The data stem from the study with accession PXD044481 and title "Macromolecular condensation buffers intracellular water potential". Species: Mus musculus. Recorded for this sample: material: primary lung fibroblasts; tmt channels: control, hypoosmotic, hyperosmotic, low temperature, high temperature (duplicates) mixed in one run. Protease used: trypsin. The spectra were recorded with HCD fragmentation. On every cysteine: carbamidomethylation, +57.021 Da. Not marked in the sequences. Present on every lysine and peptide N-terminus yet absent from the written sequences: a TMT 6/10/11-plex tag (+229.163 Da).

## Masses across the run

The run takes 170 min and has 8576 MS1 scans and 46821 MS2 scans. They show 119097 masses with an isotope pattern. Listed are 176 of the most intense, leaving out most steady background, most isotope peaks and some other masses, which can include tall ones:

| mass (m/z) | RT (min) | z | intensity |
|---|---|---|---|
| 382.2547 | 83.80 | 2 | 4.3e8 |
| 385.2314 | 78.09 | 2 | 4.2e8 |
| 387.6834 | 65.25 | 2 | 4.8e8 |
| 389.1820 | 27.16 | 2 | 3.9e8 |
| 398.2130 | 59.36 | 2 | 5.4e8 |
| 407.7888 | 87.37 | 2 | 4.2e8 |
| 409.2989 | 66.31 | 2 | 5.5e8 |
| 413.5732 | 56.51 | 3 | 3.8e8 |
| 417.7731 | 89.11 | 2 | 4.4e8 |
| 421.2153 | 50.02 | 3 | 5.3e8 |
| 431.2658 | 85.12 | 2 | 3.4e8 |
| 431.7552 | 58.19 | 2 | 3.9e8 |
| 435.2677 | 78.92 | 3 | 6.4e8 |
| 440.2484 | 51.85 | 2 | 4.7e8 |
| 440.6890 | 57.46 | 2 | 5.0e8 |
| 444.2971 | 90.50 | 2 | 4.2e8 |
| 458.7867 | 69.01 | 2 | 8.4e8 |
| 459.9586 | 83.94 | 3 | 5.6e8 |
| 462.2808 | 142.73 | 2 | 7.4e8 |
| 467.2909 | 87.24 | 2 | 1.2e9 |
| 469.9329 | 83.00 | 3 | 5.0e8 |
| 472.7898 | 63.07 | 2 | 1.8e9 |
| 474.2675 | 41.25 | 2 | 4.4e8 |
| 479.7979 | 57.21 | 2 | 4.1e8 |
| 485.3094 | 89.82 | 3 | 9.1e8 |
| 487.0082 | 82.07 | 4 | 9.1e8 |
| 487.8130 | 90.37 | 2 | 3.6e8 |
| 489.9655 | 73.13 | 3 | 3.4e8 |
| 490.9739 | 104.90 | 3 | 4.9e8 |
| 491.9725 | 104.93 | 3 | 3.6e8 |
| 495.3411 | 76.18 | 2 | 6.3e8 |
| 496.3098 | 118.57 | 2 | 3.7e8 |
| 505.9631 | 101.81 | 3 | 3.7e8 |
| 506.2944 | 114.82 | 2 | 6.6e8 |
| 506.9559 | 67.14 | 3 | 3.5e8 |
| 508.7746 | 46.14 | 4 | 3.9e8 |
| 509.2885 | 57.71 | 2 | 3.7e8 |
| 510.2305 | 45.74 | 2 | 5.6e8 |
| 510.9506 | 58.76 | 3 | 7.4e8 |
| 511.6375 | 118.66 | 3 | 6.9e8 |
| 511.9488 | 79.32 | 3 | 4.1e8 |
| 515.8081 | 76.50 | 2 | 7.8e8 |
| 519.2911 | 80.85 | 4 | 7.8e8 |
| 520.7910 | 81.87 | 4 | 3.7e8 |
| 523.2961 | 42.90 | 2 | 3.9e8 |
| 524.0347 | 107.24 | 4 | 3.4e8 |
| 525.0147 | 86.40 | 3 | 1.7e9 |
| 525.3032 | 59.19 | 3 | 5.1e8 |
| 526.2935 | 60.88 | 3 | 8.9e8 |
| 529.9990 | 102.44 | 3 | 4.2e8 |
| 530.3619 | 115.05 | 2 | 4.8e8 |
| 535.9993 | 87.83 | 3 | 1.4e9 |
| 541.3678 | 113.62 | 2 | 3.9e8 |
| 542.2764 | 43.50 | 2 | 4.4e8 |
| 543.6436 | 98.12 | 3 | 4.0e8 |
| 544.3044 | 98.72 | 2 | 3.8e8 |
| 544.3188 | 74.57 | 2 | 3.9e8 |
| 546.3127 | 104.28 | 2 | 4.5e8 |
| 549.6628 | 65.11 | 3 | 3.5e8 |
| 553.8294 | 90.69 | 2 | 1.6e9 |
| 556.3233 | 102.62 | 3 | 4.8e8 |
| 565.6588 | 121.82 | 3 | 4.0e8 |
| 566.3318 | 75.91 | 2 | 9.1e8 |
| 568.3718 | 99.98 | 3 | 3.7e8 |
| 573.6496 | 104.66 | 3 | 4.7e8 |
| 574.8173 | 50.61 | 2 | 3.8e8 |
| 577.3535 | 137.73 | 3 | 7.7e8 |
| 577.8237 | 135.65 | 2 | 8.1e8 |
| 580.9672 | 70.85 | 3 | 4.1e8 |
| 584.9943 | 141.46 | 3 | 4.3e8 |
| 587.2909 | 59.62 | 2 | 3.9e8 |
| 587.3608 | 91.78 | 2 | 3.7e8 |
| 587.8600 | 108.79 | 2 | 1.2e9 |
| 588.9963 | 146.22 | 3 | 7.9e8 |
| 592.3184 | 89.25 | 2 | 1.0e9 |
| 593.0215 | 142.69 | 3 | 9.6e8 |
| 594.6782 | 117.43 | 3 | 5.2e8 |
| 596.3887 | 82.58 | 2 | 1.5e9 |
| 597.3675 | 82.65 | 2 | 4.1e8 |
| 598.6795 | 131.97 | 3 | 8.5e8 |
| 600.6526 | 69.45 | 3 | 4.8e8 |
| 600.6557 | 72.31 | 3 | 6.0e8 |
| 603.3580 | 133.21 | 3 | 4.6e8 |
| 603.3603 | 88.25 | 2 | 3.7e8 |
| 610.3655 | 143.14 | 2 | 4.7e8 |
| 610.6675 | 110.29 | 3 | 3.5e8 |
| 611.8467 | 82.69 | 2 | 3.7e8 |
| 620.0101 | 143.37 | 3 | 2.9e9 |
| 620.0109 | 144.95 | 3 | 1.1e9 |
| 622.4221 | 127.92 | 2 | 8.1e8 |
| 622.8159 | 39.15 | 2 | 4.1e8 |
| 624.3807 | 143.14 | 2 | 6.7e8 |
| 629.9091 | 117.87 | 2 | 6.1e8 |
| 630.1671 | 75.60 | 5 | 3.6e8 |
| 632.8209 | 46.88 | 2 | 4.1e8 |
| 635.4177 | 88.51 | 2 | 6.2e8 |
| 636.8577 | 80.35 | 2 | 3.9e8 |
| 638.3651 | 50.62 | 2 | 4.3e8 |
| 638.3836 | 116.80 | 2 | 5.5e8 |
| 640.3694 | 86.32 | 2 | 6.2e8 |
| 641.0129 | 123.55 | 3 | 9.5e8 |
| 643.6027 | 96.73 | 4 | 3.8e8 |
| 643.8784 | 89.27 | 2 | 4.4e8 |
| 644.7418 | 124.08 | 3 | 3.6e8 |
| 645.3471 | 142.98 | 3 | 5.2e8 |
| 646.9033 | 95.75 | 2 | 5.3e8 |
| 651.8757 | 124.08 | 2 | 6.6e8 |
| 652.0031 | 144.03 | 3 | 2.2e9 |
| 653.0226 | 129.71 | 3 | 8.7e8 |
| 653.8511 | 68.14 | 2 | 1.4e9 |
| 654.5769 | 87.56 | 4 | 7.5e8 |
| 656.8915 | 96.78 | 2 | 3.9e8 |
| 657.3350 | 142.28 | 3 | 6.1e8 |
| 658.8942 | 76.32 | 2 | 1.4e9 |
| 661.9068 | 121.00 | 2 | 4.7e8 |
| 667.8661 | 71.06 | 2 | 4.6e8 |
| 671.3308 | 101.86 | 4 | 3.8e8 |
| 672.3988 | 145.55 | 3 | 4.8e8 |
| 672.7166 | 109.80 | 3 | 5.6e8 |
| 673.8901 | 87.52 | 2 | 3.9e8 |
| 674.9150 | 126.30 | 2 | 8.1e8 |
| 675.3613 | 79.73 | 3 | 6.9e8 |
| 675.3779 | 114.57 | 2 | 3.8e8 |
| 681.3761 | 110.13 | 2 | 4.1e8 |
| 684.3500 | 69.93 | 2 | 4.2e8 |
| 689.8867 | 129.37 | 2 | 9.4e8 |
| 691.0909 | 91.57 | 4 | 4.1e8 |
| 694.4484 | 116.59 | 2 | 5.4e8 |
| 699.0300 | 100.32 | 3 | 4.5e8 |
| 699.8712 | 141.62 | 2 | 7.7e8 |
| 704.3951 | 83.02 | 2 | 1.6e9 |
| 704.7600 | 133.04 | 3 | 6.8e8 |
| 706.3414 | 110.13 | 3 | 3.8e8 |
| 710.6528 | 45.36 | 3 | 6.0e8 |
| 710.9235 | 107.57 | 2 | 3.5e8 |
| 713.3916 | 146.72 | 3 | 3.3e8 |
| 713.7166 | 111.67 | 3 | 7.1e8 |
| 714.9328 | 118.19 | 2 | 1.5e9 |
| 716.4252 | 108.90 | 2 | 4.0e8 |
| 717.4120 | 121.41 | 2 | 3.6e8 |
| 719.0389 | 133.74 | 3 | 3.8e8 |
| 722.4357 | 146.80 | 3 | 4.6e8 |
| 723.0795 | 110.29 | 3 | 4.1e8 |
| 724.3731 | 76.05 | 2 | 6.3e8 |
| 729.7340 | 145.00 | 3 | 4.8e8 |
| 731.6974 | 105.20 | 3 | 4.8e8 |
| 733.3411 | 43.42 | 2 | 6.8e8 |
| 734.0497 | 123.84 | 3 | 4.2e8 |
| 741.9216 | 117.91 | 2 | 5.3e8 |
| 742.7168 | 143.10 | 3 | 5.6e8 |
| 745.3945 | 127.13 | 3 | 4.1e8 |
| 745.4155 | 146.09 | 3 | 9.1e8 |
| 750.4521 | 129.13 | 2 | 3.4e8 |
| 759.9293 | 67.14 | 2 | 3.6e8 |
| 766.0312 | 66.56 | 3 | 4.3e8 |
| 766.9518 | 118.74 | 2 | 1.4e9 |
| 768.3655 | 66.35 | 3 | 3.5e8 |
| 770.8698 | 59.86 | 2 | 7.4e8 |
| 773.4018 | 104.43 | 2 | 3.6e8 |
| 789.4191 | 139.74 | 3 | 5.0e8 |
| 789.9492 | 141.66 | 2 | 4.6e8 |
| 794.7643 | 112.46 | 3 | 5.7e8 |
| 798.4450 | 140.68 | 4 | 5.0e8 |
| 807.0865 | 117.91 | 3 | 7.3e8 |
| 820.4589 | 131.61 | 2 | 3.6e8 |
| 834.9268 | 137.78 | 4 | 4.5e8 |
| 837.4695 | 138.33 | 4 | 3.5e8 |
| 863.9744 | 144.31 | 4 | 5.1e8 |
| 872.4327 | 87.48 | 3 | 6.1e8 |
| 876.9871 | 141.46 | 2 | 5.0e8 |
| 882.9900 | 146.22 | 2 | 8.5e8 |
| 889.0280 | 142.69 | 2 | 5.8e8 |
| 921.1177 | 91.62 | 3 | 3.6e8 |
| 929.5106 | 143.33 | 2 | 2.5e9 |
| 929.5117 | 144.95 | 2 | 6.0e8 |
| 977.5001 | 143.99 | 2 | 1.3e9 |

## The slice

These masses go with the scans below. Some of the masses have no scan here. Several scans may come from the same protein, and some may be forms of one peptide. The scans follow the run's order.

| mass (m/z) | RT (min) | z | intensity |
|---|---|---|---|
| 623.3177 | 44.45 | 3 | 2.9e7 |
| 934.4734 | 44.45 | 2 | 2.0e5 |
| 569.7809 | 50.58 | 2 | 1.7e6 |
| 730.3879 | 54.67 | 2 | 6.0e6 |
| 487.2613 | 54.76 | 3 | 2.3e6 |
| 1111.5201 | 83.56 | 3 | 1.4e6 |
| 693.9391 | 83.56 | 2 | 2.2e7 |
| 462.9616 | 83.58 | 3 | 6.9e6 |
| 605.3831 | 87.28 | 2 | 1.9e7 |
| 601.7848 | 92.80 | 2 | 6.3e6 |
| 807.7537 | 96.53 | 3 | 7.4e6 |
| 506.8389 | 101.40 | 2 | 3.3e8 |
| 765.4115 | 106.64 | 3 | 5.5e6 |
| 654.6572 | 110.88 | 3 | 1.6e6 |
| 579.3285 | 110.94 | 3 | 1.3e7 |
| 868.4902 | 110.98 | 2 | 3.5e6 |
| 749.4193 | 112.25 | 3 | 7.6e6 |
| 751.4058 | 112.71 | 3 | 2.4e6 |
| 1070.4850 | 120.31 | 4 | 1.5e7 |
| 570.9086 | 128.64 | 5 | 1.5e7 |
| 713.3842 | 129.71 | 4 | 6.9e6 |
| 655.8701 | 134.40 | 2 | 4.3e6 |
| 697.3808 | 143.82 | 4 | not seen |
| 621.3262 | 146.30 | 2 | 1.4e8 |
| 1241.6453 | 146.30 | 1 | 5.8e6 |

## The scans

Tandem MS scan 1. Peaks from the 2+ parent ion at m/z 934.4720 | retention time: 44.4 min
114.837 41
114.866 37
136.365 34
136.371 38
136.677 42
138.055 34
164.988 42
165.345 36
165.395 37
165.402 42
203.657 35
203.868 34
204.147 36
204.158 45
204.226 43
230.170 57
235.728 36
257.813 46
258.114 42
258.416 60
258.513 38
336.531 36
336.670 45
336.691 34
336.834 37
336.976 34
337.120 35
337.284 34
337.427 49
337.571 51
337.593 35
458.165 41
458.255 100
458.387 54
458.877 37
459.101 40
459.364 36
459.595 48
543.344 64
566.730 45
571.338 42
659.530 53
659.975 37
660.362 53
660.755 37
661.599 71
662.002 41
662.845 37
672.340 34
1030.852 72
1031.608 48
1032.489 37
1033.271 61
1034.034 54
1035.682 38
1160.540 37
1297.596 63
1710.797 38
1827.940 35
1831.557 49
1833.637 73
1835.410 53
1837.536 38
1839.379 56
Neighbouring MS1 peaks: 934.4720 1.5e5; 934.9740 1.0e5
Leading candidate: NNIHCNTIAPNAGSR, probability 90%
Ions assigned: cleaved tag (230.170); y7^2 (336.670); b2 (458.255); a3 (543.344); b3 (571.338); y7 (672.340); y11 (1160.540); y12 (1297.596)

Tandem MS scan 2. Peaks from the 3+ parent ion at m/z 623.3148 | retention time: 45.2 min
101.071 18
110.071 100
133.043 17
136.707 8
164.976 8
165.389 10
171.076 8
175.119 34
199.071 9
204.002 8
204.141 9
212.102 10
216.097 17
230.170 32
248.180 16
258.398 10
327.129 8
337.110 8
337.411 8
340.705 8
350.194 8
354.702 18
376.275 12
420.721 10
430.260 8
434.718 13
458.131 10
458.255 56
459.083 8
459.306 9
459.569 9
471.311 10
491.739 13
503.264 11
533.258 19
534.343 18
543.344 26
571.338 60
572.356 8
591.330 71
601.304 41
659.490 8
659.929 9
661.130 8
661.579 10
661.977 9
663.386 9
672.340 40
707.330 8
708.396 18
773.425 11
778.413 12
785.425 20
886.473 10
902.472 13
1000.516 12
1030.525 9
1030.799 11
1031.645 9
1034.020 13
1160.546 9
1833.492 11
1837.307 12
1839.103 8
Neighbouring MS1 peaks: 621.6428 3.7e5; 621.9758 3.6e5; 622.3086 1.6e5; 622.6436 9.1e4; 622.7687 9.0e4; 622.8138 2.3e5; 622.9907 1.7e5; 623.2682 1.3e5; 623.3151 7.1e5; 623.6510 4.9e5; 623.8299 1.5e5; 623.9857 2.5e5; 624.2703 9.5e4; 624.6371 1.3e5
Same neutral mass as scan 1, in a different charge state. The peaks in common include scan 1's b2, b3, y7 and y11.
Leading candidate: NNIHCNTIAPNAGSR, probability 99%
Ions assigned: imm(H) (110.071); imm(C(cam)) (133.043); y1 (175.119); PN internal (212.102); NT internal (216.097); cleaved tag (230.170); b4^2 (354.702); a2 (430.260); b5^2 (434.718); b2 (458.255); b6^2 (491.739); b7-18^2 (533.258); a3 (543.344); b3 (571.338); y6 (601.304); y7 (672.340); b4 (708.396); y8 (785.425); y9 (886.473); y10 (1000.516); y11 (1160.546)

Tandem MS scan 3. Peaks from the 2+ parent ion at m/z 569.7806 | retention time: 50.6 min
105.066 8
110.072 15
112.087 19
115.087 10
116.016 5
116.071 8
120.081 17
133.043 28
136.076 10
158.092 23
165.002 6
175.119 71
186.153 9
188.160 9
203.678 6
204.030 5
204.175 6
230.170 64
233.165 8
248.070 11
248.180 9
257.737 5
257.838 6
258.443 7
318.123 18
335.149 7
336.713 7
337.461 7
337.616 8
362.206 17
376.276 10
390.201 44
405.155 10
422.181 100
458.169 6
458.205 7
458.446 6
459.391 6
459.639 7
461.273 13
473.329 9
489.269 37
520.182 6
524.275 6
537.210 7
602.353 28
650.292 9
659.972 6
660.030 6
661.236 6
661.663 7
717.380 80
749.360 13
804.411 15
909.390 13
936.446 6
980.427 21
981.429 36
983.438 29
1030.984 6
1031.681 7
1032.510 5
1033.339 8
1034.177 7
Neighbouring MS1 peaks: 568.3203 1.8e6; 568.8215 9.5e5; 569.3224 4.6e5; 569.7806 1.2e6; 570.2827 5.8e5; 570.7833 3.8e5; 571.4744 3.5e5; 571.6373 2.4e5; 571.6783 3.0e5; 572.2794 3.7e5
Leading candidate: CVLDSCR, probability 99%
Ions assigned: imm(R-17) (112.087); imm(C(cam)) (133.043); y1-17 (158.092); y1 (175.119); cleaved tag (230.170); SC internal (248.070); y2-17 (318.123); y2 (335.149); a1 (362.206); b1 (390.201); y3-17 (405.155); y3 (422.181); a2 (461.273); b2 (489.269); y4-17 (520.182); y4 (537.210); b3 (602.353); y5 (650.292); b4 (717.380); y6 (749.360); b5 (804.411)

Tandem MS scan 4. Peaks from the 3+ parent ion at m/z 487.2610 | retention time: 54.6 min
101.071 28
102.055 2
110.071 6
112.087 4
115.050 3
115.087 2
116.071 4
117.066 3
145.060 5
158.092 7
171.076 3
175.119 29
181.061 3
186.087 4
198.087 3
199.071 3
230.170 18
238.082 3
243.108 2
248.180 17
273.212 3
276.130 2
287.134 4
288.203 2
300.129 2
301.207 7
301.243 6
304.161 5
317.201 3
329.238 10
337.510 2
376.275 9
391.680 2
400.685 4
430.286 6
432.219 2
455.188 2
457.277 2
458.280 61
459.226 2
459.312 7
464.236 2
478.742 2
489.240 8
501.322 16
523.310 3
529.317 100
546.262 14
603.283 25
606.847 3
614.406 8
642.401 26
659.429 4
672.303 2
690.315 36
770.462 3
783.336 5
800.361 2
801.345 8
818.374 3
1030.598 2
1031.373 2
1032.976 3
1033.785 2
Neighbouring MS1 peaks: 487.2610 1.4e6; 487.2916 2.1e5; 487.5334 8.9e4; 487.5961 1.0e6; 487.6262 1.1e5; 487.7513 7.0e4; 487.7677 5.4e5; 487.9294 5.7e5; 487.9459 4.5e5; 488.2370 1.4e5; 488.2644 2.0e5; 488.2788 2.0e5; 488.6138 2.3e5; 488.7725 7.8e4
Leading candidate: VEALQSGGGQER, probability 99%
Ions assigned: imm(Q) (101.071); imm(E) (102.055); imm(R-17) (112.087); GG internal (115.050); SG-28 internal (117.066); SG internal (145.060); y1-17 (158.092); y1 (175.119); GQ internal (186.087); cleaved tag (230.170); GGQ internal (243.108); y2-17 (287.134); GGGQ internal (300.129); a1 (301.243); y2 (304.161); b1 (329.238); y8-18^2 (400.685); a2 (430.286); y3 (432.219); b2 (458.280); y4 (489.240); a3 (501.322); b3 (529.317); y5 (546.262); y6 (603.283); a4 (614.406); b4 (642.401); y7-18 (672.303); y7 (690.315); b5 (770.462); y8-18 (800.361); y8-17 (801.345); y8 (818.374)

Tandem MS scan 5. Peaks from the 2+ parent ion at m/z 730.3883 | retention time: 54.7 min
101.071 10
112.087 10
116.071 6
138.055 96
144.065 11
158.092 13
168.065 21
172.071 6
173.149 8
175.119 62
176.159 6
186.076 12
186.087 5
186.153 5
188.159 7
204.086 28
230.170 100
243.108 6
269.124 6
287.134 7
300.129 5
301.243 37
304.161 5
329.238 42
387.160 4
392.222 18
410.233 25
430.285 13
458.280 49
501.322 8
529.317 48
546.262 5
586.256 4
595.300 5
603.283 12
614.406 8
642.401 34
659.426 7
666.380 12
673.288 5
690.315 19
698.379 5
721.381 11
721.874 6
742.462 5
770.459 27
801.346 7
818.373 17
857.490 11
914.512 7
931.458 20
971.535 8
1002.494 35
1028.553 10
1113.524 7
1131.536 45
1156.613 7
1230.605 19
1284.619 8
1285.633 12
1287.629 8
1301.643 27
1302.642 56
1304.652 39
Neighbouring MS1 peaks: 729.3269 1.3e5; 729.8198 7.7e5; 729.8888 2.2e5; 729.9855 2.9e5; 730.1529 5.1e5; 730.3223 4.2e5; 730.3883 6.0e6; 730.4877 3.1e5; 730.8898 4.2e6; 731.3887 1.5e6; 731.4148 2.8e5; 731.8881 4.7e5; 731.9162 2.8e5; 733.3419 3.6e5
The same neutral mass as scan 4, in a different charge state and at about the same time. The peaks in common include that scan's b4, b5, y1, y2, y5, y6, y7 and y8.
Leading candidate: VEALQSGGGQER, probability 99%
Ions assigned: imm(Q) (101.071); imm(R-17) (112.087); y1-17 (158.092); GGG internal (172.071); y1 (175.119); GQ internal (186.087); cleaved tag (230.170); GGQ internal (243.108); y2-17 (287.134); GGGQ internal (300.129); a1 (301.243); y2 (304.161); b1 (329.238); a2 (430.285); b2 (458.280); a3 (501.322); b3 (529.317); y5 (546.262); y6-17 (586.256); y6 (603.283); a4 (614.406); b4 (642.401); y7-17 (673.288); y7 (690.315); prec-18^2 (721.381); prec-17^2 (721.874); a5 (742.462); b5 (770.459); y8-17 (801.346); y8 (818.373); b6 (857.490); b7 (914.512); y9 (931.458); b8 (971.535); y10 (1002.494); b9 (1028.553); y11-18 (1113.524); y11 (1131.536); b10 (1156.613)

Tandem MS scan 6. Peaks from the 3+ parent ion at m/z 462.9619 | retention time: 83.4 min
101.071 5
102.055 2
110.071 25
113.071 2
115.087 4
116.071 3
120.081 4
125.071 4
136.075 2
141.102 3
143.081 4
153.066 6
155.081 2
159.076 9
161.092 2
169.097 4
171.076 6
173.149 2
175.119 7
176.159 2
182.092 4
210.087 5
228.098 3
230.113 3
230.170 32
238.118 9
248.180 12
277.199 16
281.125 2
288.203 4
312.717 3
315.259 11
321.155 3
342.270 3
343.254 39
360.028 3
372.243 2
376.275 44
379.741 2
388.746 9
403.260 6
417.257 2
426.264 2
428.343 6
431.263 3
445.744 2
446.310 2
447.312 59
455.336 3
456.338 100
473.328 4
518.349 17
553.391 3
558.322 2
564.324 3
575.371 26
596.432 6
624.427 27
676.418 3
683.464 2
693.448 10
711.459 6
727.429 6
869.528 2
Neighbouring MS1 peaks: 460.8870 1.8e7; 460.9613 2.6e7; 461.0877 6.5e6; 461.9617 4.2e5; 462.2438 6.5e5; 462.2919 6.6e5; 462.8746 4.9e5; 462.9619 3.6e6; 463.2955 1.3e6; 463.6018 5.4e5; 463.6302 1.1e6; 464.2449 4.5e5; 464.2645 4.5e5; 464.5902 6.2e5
Leading candidate: IIPASTGAAK, probability 99%
Ions assigned: AA-28 internal (115.087); PA-28 internal (141.102); AA internal (143.081); AS internal (159.076); PA internal (169.097); TGA internal (230.113); cleaved tag (230.170); a1 (315.259); b1 (343.254); y1 (376.275); a2 (428.343); y2 (447.312); b2 (456.338); y3 (518.349); b3 (553.391); y4 (575.371); a4 (596.432); b4 (624.427); y5 (676.418); a5 (683.464); b5-18 (693.448); b5 (711.459); b7 (869.528)

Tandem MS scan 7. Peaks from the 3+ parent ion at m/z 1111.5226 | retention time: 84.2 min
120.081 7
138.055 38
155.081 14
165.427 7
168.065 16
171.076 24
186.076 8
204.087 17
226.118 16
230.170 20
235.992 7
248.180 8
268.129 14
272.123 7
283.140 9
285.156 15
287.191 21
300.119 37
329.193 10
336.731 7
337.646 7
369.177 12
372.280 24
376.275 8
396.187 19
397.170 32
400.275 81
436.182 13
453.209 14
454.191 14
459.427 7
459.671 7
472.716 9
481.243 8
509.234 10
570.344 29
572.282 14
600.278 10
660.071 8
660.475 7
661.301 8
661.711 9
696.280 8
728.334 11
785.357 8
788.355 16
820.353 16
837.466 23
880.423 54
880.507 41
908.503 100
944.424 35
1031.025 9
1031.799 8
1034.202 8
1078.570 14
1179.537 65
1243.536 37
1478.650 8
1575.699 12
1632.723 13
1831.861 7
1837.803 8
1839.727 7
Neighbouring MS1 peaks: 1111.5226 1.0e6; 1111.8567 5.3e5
Leading candidate: no reliable match

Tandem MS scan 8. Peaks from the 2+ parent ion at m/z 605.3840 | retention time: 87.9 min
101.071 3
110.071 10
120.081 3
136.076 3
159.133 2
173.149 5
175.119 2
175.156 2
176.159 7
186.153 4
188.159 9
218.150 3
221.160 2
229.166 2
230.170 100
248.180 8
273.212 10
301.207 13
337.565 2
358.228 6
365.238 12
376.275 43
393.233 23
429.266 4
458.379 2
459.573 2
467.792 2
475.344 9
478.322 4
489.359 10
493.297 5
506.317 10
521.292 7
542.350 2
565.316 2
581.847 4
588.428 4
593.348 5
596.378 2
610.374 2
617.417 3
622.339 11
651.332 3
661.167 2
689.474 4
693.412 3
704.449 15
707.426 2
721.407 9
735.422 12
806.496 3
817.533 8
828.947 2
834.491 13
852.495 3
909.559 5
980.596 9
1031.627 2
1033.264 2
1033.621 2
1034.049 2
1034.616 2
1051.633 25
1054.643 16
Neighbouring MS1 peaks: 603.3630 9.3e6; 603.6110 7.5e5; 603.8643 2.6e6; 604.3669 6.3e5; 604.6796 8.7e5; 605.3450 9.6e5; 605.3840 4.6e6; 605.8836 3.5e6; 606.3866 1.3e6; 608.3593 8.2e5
Leading candidate: AYGTIVK, probability 95%
Ions assigned: imm(Y) (136.076); cleaved tag (230.170); a1 (273.212); b1 (301.207); y5-17^2 (365.238); y1 (376.275); y2 (475.344); a3 (493.297); b3 (521.292); y3 (588.428); prec-18^2 (596.378); b4 (622.339); y4 (689.474); a5 (707.426); b5 (735.422); a6 (806.496); b6 (834.491); y6 (909.559)

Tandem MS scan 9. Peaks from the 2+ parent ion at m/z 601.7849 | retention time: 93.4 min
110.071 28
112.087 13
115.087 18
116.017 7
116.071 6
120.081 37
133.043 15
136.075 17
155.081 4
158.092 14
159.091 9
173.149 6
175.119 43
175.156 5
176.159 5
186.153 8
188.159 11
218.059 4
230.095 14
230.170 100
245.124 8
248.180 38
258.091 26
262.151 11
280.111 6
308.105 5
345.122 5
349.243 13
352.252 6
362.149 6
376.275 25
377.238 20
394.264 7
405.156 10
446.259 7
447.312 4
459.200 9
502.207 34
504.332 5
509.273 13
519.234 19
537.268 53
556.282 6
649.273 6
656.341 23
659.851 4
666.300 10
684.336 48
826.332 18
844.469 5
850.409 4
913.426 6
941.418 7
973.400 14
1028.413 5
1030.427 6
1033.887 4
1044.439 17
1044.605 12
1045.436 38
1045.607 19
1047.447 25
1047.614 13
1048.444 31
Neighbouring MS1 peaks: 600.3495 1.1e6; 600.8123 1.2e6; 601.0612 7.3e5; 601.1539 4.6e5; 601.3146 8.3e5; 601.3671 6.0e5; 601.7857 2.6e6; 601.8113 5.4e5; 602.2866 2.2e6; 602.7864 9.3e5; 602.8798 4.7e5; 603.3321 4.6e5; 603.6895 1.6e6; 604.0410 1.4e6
Leading candidate: FCFPCSR, probability 98%
Ions assigned: imm(R-17) (112.087); imm(F) (120.081); imm(C(cam)) (133.043); y1-17 (158.092); y1 (175.119); cleaved tag (230.170); y2-17 (245.124); y2 (262.151); PCS internal (345.122); a1 (349.243); b1 (377.238); y3-17 (405.156); y4-17 (502.207); a2 (509.273); y4 (519.234); b2 (537.268); y5-17 (649.273); a3 (656.341); y5 (666.300); b3 (684.336); y6 (826.332); a5 (913.426); b5 (941.418)

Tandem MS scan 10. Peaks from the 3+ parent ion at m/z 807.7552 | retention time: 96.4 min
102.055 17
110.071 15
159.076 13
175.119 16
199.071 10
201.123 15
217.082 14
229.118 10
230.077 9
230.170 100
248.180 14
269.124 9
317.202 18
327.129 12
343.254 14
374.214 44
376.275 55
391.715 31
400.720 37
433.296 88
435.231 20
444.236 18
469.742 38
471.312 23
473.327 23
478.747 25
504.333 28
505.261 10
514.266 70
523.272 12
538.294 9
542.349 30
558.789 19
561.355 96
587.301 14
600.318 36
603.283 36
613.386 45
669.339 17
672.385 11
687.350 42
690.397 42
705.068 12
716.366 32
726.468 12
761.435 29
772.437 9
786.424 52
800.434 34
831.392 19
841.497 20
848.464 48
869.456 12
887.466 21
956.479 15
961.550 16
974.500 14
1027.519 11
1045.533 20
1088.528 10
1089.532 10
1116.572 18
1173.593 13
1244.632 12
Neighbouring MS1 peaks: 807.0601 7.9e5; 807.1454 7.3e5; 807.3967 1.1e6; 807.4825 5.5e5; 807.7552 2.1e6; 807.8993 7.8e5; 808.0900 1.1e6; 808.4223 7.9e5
Leading candidate: SPADSLSSAAGASELSAEGAGK, probability 99%
Ions assigned: imm(E) (102.055); SA internal (159.076); SE-18 internal (199.071); SL internal (201.123); SE internal (217.082); cleaved tag (230.170); b1 (317.202); y1 (376.275); y2 (433.296); y3 (504.333); y4 (561.355); b4 (600.318); b5-18 (669.339); y5-18 (672.385); b5 (687.350); y5 (690.397); y6 (761.435); a6 (772.437); b6 (800.434); y7 (848.464); b7-18 (869.456); b7 (887.466); b8-18 (956.479); y8 (961.550); b8 (974.500); b9-18 (1027.519); b9 (1045.533); b10 (1116.572); b11 (1173.593); b12 (1244.632)

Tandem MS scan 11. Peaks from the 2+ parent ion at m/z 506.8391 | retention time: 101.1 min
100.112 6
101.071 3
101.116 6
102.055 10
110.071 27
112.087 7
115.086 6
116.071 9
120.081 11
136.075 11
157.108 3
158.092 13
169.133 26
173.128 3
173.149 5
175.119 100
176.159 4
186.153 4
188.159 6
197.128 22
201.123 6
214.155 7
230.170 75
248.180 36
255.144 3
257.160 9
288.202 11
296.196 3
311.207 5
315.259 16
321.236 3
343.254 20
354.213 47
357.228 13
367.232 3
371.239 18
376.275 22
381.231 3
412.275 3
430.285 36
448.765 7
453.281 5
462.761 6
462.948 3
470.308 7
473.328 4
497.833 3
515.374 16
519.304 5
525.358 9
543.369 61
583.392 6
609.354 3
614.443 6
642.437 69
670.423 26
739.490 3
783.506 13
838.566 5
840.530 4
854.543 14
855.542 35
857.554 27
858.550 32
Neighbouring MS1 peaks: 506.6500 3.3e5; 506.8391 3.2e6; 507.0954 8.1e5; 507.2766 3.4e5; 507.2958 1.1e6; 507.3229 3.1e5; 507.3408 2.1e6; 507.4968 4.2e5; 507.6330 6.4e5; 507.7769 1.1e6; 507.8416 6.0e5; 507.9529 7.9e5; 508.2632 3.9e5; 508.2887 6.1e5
Leading candidate: LSIVPVR, probability 99%
Ions assigned: imm(R-17) (112.087); y1-18 (157.108); y1-17 (158.092); VP-28 internal (169.133); SI-28 internal (173.128); y1 (175.119); VP internal (197.128); SI internal (201.123); cleaved tag (230.170); y2-17 (257.160); VPV internal (296.196); a1 (315.259); b1 (343.254); y3-17 (354.213); y3 (371.239); b2-18 (412.275); b2 (430.285); y4-17 (453.281); y4 (470.308); prec-18^2 (497.833); a3 (515.374); b3-18 (525.358); b3 (543.369); y5 (583.392); a4 (614.443); b4 (642.437); y6 (670.423); b5 (739.490)

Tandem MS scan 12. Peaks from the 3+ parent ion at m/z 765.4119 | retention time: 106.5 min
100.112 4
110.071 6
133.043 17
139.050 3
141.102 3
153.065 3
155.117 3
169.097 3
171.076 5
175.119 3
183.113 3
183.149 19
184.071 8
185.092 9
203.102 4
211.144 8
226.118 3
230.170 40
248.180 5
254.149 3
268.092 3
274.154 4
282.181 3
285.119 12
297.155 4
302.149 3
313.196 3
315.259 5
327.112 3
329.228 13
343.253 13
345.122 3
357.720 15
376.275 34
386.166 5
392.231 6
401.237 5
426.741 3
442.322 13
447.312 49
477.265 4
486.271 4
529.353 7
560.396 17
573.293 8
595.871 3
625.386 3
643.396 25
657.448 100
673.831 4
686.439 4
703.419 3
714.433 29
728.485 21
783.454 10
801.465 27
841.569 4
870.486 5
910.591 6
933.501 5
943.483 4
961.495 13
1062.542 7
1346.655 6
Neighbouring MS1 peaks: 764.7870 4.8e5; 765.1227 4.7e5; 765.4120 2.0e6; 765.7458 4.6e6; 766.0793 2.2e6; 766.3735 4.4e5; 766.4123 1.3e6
Leading candidate: IVSNASCTTNCLSPLAK, probability 99%
Ions assigned: imm(C(cam)) (133.043); PL-28 internal (183.149); SP internal (185.092); TT internal (203.102); PL internal (211.144); cleaved tag (230.170); PLA internal (282.181); a1 (315.259); y4^2 (329.228); b1 (343.253); y1 (376.275); b2 (442.322); y2 (447.312); b3 (529.353); y3 (560.396); b4-18 (625.386); b4 (643.396); y4 (657.448); a5 (686.439); b5 (714.433); b6-18 (783.454); b6 (801.465); a7 (933.501); b7-18 (943.483); b7 (961.495); b8 (1062.542)

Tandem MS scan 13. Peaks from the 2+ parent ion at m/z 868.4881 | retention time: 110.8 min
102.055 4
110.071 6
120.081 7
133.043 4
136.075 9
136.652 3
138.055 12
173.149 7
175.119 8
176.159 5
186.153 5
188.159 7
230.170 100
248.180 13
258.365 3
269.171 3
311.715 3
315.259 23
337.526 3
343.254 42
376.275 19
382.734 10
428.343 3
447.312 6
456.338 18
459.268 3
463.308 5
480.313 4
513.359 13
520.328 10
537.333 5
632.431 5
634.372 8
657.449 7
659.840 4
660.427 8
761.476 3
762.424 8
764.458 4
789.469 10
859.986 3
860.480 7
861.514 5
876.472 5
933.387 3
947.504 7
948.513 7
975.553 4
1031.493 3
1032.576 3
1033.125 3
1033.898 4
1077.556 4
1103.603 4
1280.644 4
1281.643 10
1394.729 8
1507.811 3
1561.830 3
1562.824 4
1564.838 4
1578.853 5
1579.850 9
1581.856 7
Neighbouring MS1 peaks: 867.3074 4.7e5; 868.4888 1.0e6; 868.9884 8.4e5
Leading candidate: LLGFEANGANGSK, probability 99%
Ions assigned: imm(E) (102.055); imm(F) (120.081); cleaved tag (230.170); a1 (315.259); b1 (343.254); y1 (376.275); a2 (428.343); b2 (456.338); y2 (463.308); b3 (513.359); y3 (520.328); a4 (632.431); y4 (634.372); b4 (660.427); a5 (761.476); y6 (762.424); b5 (789.469); y7 (876.472); y8 (947.504); y8 isotope (948.513); y11 (1280.644)

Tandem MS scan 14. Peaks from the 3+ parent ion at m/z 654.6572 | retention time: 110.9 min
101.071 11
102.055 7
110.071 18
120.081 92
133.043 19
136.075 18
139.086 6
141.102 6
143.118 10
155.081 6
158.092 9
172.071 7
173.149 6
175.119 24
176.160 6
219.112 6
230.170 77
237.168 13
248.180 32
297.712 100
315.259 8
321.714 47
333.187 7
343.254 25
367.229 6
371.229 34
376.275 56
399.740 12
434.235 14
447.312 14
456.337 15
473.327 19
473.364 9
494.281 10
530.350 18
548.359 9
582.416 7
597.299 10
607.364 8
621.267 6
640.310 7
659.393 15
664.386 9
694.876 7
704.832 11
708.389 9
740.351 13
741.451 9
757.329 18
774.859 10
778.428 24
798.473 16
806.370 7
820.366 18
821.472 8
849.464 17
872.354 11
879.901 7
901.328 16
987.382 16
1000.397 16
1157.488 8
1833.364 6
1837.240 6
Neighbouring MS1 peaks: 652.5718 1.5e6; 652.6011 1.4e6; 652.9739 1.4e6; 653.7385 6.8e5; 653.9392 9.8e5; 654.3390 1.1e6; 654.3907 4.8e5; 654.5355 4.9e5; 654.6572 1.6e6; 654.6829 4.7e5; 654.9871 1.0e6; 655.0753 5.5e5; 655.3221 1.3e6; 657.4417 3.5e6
Leading candidate: LLM[+15.9949]MAGIDN[+0.9840]CYTSAR, probability 85%
Ions assigned: imm(C(cam)) (133.043); imm(Y) (136.075); y1-17 (158.092); y1 (175.119); cleaved tag (230.170); a1 (315.259); y3 (333.187); b1 (343.254); y4 (434.235); b2 (456.337); y5 (597.299); b5-64 (741.451); y6 (757.329); b6-64 (798.473); y7 (872.354); y8 (987.382); y10 (1157.488)

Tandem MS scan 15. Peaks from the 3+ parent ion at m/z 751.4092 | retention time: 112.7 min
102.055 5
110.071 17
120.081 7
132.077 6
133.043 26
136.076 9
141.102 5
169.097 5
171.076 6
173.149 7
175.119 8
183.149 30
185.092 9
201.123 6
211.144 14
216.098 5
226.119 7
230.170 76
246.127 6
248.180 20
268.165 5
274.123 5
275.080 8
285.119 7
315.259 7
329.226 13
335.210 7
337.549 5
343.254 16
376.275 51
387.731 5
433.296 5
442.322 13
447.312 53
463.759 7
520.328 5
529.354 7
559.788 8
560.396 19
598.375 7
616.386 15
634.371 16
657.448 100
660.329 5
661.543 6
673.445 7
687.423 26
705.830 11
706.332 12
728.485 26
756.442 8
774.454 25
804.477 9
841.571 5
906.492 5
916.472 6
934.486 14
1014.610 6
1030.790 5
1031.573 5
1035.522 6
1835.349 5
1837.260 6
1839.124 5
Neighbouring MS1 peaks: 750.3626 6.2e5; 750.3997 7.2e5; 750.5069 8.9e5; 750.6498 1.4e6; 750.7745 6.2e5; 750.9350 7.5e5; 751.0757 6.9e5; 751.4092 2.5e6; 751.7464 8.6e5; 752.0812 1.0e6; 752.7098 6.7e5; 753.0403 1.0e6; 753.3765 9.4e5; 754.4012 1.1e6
Leading candidate: VVSTASCTTNCLAPLAK picked at isotope +1, probability 95%
Ions assigned: imm(C(cam)) (133.043); AP-28 internal (141.102); AP internal (169.097); PL-28 internal (183.149); PL internal (211.144); TN internal (216.098); cleaved tag (230.170); CL-28 internal (246.127); CL internal (274.123); NC internal (275.080); y4^2 (329.226); y1 (376.275); y2 (447.312); y3 (560.396); b4-18 (598.375); b4 (616.386); y4 (657.448); b5 (687.423); y5 (728.485); b6-18 (756.442); b6 (774.454); y6 (841.571); a7 (906.492); b7-18 (916.472); b7 (934.486)

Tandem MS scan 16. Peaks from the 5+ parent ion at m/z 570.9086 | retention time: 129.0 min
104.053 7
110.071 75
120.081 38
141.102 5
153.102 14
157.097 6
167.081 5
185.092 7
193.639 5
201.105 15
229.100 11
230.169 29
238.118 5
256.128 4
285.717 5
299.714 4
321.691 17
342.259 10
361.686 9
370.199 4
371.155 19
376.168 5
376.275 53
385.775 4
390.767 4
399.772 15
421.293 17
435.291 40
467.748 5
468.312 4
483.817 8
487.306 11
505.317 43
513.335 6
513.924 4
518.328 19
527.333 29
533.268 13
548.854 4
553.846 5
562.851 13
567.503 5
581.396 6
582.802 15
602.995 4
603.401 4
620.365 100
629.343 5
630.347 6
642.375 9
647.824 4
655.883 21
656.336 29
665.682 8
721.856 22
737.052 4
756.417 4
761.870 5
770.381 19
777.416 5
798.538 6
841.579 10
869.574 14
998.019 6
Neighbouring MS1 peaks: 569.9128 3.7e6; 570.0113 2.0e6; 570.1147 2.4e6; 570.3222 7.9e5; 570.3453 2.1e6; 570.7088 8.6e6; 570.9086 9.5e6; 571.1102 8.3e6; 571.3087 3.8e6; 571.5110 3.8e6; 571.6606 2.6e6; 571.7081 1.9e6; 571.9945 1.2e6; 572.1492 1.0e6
Leading candidate: RVIISAPSADAPM[+15.9949]FVM[+15.9949]GVNQEK, probability 99%
Ions assigned: imm(M) (104.053); imm(F) (120.081); GV internal (157.097); PS-18 internal (167.081); PS internal (185.092); b1^2 (193.639); cleaved tag (230.169); SAP-18 internal (238.118); SAP internal (256.128); b3^2 (299.714); PSAD internal (371.155); y1 (376.275); b5-18^2 (390.767); b5^2 (399.772); b6^2 (435.291); b2-17 (468.312); b7^2 (483.817); y2-18 (487.306); y2 (505.317); b8-18^2 (518.328); b8^2 (527.333); b9-18^2 (553.846); b9^2 (562.851); prec-17^5 (567.503); b3-17 (581.396); b10^2 (620.365); b11^2 (655.883); b5 (798.538); a6 (841.579); b6 (869.574)

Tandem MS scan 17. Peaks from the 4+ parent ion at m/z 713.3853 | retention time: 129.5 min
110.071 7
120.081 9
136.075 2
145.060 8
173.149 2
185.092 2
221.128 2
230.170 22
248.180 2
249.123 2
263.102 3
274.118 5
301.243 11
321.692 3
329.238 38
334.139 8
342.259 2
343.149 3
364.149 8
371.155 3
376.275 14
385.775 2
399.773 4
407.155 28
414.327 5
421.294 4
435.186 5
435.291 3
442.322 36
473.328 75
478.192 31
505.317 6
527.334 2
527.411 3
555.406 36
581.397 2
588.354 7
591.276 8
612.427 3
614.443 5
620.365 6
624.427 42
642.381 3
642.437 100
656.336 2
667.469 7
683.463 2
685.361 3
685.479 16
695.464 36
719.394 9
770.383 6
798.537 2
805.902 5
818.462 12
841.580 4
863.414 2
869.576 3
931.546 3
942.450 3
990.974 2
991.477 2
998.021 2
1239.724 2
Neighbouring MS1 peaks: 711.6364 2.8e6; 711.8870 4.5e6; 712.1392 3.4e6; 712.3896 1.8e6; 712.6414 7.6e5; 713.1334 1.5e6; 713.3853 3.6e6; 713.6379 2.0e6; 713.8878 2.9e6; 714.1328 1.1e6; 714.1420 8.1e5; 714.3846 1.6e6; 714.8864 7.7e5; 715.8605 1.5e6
Same neutral mass as scan 16, in a different charge state and at about the same time. Recurring here: that scan's b5, b5^2, b6, b6^2, b8^2, b10^2, y1 and y2.
Leading candidate: RVIISAPSADAPM[+15.9949]FVM[+15.9949]GVNQEK, probability 90%
Ions assigned: imm(F) (120.081); cleaved tag (230.170); y1 (376.275); b5^2 (399.773); b6^2 (435.291); y2 (505.317); b8^2 (527.334); b3-17 (581.397); b10^2 (620.365); b5 (798.537); a6 (841.580); b6 (869.576); y16^2 (991.477); b10 (1239.724)

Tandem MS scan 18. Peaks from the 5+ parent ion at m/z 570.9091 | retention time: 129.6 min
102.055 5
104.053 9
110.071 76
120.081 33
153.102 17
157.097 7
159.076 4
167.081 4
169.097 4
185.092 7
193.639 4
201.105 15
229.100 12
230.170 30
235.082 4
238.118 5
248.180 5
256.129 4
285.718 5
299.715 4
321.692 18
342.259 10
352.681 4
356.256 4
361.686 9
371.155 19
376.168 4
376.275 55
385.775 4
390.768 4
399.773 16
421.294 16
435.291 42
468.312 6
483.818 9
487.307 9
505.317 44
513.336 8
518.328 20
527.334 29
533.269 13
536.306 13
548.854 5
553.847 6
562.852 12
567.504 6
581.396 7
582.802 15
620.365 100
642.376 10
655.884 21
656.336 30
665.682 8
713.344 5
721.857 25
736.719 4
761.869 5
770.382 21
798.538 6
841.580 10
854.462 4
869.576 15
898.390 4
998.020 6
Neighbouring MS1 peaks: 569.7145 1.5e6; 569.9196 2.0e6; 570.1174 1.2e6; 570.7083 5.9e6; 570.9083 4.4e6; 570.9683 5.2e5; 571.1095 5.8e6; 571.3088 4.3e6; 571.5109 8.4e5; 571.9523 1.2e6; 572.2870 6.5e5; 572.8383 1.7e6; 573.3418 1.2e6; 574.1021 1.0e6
The same precursor as scan 16. Shared peaks include that scan's b6^2, b7^2, b8^2, b9^2, b10^2, b11^2, y1 and y2.
Leading candidate: RVIISAPSADAPM[+15.9949]FVM[+15.9949]GVNQEK, probability 99%
Ions assigned: imm(E) (102.055); imm(M) (104.053); imm(F) (120.081); GV internal (157.097); SA internal (159.076); PS-18 internal (167.081); AP internal (169.097); PS internal (185.092); b1^2 (193.639); cleaved tag (230.170); SAP-18 internal (238.118); SAP internal (256.129); b3^2 (299.715); b4^2 (356.256); PSAD internal (371.155); y1 (376.275); b5-18^2 (390.768); b5^2 (399.773); b6^2 (435.291); b2-17 (468.312); b7^2 (483.818); y2-18 (487.307); y2 (505.317); b8-18^2 (518.328); b8^2 (527.334); b9-18^2 (553.847); b9^2 (562.852); prec-17^5 (567.504); b3-17 (581.396); b10^2 (620.365); b11^2 (655.884); b5 (798.538); a6 (841.580); b6 (869.576)

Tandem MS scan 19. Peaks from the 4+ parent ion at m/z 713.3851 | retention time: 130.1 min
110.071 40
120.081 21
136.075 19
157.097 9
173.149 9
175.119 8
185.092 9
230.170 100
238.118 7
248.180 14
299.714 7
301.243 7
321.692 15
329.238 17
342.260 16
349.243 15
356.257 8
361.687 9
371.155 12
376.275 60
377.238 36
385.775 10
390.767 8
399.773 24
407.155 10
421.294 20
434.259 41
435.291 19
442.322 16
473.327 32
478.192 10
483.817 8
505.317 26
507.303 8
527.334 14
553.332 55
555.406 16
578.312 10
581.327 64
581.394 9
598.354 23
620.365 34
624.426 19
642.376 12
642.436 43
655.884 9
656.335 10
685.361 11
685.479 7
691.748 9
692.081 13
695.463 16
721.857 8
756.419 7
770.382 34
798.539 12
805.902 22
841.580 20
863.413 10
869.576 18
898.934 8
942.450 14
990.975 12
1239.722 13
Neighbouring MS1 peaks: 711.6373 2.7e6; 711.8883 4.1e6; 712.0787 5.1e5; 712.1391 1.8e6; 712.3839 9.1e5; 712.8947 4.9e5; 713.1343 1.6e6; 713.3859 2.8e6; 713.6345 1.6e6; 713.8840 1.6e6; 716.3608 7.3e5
Same precursor as scan 17. Shared peaks include that scan's b5^2, b6, b6^2, b8^2, b10, b10^2, y1 and y2.
Leading candidate: RVIISAPSADAPM[+15.9949]FVM[+15.9949]GVNQEK, probability 90%
Ions assigned: imm(F) (120.081); cleaved tag (230.170); b3^2 (299.714); b4^2 (356.257); PSAD internal (371.155); y1 (376.275); b5-18^2 (390.767); b5^2 (399.773); b6^2 (435.291); b7^2 (483.817); y2 (505.317); b8^2 (527.334); b3-17 (581.394); b10^2 (620.365); b11^2 (655.884); b5 (798.539); a6 (841.580); b6 (869.576); b10 (1239.722)

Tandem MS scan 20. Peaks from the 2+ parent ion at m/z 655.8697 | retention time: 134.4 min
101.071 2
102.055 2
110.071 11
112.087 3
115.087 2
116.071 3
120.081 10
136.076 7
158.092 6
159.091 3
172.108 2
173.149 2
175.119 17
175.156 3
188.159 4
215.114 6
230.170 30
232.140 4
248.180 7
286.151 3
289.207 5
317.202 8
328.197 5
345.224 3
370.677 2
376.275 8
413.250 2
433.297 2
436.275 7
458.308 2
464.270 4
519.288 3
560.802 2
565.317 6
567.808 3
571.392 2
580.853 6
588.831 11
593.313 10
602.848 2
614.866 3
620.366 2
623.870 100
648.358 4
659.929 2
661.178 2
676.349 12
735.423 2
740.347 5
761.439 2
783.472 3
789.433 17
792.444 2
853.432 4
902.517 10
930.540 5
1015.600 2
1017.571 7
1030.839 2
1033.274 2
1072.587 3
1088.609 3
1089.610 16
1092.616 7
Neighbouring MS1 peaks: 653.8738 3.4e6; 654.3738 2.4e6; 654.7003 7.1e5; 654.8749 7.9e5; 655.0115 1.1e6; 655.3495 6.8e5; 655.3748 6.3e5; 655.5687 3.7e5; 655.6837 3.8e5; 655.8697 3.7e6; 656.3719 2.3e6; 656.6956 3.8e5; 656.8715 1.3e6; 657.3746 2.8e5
Leading candidate: SFEM[+15.9949]LILGR, probability 99%
Ions assigned: imm(E) (102.055); imm(R-17) (112.087); imm(F) (120.081); y1-17 (158.092); y1 (175.119); y2-17 (215.114); cleaved tag (230.170); y2 (232.140); a1 (289.207); b1 (317.202); y3-17 (328.197); y3 (345.224); a2 (436.275); y4 (458.308); b2 (464.270); a3 (565.317); y5 (571.392); b3 (593.313); prec-64^2 (623.870); b4-64 (676.349); b4 (740.347); y7-64 (783.472); b5-64 (789.433); b5 (853.432); b6-64 (902.517); y8-64 (930.540); b7-64 (1015.600)

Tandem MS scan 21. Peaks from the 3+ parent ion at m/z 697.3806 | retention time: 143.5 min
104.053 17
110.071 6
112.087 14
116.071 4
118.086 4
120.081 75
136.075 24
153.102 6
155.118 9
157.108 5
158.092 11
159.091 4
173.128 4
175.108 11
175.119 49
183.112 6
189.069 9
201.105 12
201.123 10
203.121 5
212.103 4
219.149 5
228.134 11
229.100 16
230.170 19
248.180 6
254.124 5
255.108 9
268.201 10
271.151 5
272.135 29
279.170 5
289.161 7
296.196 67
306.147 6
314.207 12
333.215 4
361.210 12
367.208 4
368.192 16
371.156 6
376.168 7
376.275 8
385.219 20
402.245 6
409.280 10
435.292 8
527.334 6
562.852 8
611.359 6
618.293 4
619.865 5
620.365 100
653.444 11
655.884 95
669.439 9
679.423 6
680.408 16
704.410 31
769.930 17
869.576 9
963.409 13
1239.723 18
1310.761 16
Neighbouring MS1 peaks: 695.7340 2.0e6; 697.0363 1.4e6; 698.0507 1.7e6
Relative to scan 16, the neutral mass is about 760.39 Da lighter. The peaks in common include that scan's b6, b6^2, b8^2, b9^2, b10^2 and b11^2.
Leading candidate: RVIISAPSADAPMFVMGV, probability 99%
Ions assigned: imm(M) (104.053); imm(R-17) (112.087); y1 (118.086); imm(F) (120.081); IS-28 internal (173.128); y2 (175.108); IS-18 internal (183.112); MG internal (189.069); PM-28 internal (201.105); IS internal (201.123); PM internal (229.100); cleaved tag (230.170); IIS-18 internal (296.196); y3 (306.147); IIS internal (314.207); PSAD internal (371.156); PMF internal (376.168); b6^2 (435.292); b8^2 (527.334); b9^2 (562.852); b10-18^2 (611.359); b10^2 (620.365); b11^2 (655.884); b12^2 (704.410); b13^2 (769.930); b6 (869.576); b10 (1239.723); b11 (1310.761)

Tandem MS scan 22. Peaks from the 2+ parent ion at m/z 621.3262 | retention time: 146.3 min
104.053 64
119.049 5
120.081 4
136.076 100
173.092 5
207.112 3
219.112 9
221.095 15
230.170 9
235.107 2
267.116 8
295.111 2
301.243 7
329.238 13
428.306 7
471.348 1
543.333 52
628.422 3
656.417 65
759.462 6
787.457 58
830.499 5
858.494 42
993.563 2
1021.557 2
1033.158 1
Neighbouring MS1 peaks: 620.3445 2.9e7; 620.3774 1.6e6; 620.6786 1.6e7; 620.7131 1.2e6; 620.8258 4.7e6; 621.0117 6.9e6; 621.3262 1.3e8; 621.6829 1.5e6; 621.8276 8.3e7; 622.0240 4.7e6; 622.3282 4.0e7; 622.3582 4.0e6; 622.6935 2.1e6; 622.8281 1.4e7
Leading candidate: VVDLMAYMA, probability 99%
Ions assigned: imm(M) (104.053); imm(Y) (136.076); AY-28 internal (207.112); y2 (221.095); cleaved tag (230.170); AY internal (235.107); YM-28 internal (267.116); YM internal (295.111); a1 (301.243); b1 (329.238); b2 (428.306); b3 (543.333); a4 (628.422); b4 (656.417); a5 (759.462); b5 (787.457); a6 (830.499); b6 (858.494); a7 (993.563); b7 (1021.557)

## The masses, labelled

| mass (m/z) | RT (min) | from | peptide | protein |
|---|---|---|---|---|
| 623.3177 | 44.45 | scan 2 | NNIHCNTIAPNAGSR | Hsd17b4 |
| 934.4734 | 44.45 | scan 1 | NNIHCNTIAPNAGSR | Hsd17b4 |
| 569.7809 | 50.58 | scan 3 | CVLDSCR | Nfs1 |
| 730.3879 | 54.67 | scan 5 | VEALQSGGGQER | Nfs1 |
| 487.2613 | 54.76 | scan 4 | VEALQSGGGQER | Nfs1 |
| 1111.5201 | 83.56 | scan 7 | no label | - |
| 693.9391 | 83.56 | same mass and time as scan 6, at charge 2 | IIPASTGAAK | Gapdh |
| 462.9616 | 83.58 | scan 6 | IIPASTGAAK | Gapdh |
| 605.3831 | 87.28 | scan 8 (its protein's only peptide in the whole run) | AYGTIVK | Cibar1 (rests on one peptide) |
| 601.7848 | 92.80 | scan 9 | FCFPCSR | Irf2bp2 (or a close relative) |
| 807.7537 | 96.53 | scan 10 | SPADSLSSAAGASELSAEGAGK | Irf2bp2 |
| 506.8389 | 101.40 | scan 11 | LSIVPVR | Rps2 |
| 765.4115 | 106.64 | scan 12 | IVSNASCTTNCLSPLAK | a variant or close relative of Gapdh |
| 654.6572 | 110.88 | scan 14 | LLM[+15.9949]MAGIDN[+0.9840]CYTSAR | Rps2 |
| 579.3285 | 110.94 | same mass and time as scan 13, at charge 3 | LLGFEANGANGSK | Irf2bp2 |
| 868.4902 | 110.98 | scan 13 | LLGFEANGANGSK | Irf2bp2 |
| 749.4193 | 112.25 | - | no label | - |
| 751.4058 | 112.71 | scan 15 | VVSTASCTTNCLAPLAK picked at isotope +1 | a variant or close relative of Gapdh |
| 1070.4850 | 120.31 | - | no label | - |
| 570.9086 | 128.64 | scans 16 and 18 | RVIISAPSADAPM[+15.9949]FVM[+15.9949]GVNQEK | a variant or close relative of Gapdh |
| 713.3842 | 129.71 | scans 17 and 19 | RVIISAPSADAPM[+15.9949]FVM[+15.9949]GVNQEK | a variant or close relative of Gapdh |
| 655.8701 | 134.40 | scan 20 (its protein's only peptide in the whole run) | SFEM[+15.9949]LILGR | Slc2a1 (rests on one peptide) |
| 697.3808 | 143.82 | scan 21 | RVIISAPSADAPMFVMGV | Gapdh |
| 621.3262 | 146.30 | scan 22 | VVDLMAYMA | Gapdh |
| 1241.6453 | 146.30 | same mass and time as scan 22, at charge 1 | VVDLMAYMA | Gapdh |

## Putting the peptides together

- Scans 3, 4 and 5: 2 peptides of Cysteine desulfurase (Nfs1, Q9Z1J3). These scans cover residues 160-166 and 280-291 of its 459 residues.
- Scans 6, 12, 15, 16, 17, 18, 19, 21 and 22: 6 peptides of Glyceraldehyde-3-phosphate dehydrogenase (Gapdh, P16858) or of its close relatives.
- Scans 9, 10 and 13: 3 peptides of Interferon regulatory factor 2-binding protein 2 (Irf2bp2, E9Q1P8). These scans cover residues 250-271, 319-331 and 512-518 of its 570 residues. 1 of the peptides could also come from a close relative.
- Scans 11 and 14: 2 peptides of Small ribosomal subunit protein uS5 (Rps2, Q3TL20). These scans cover residues 160-166 and 213-227 of its 293 residues.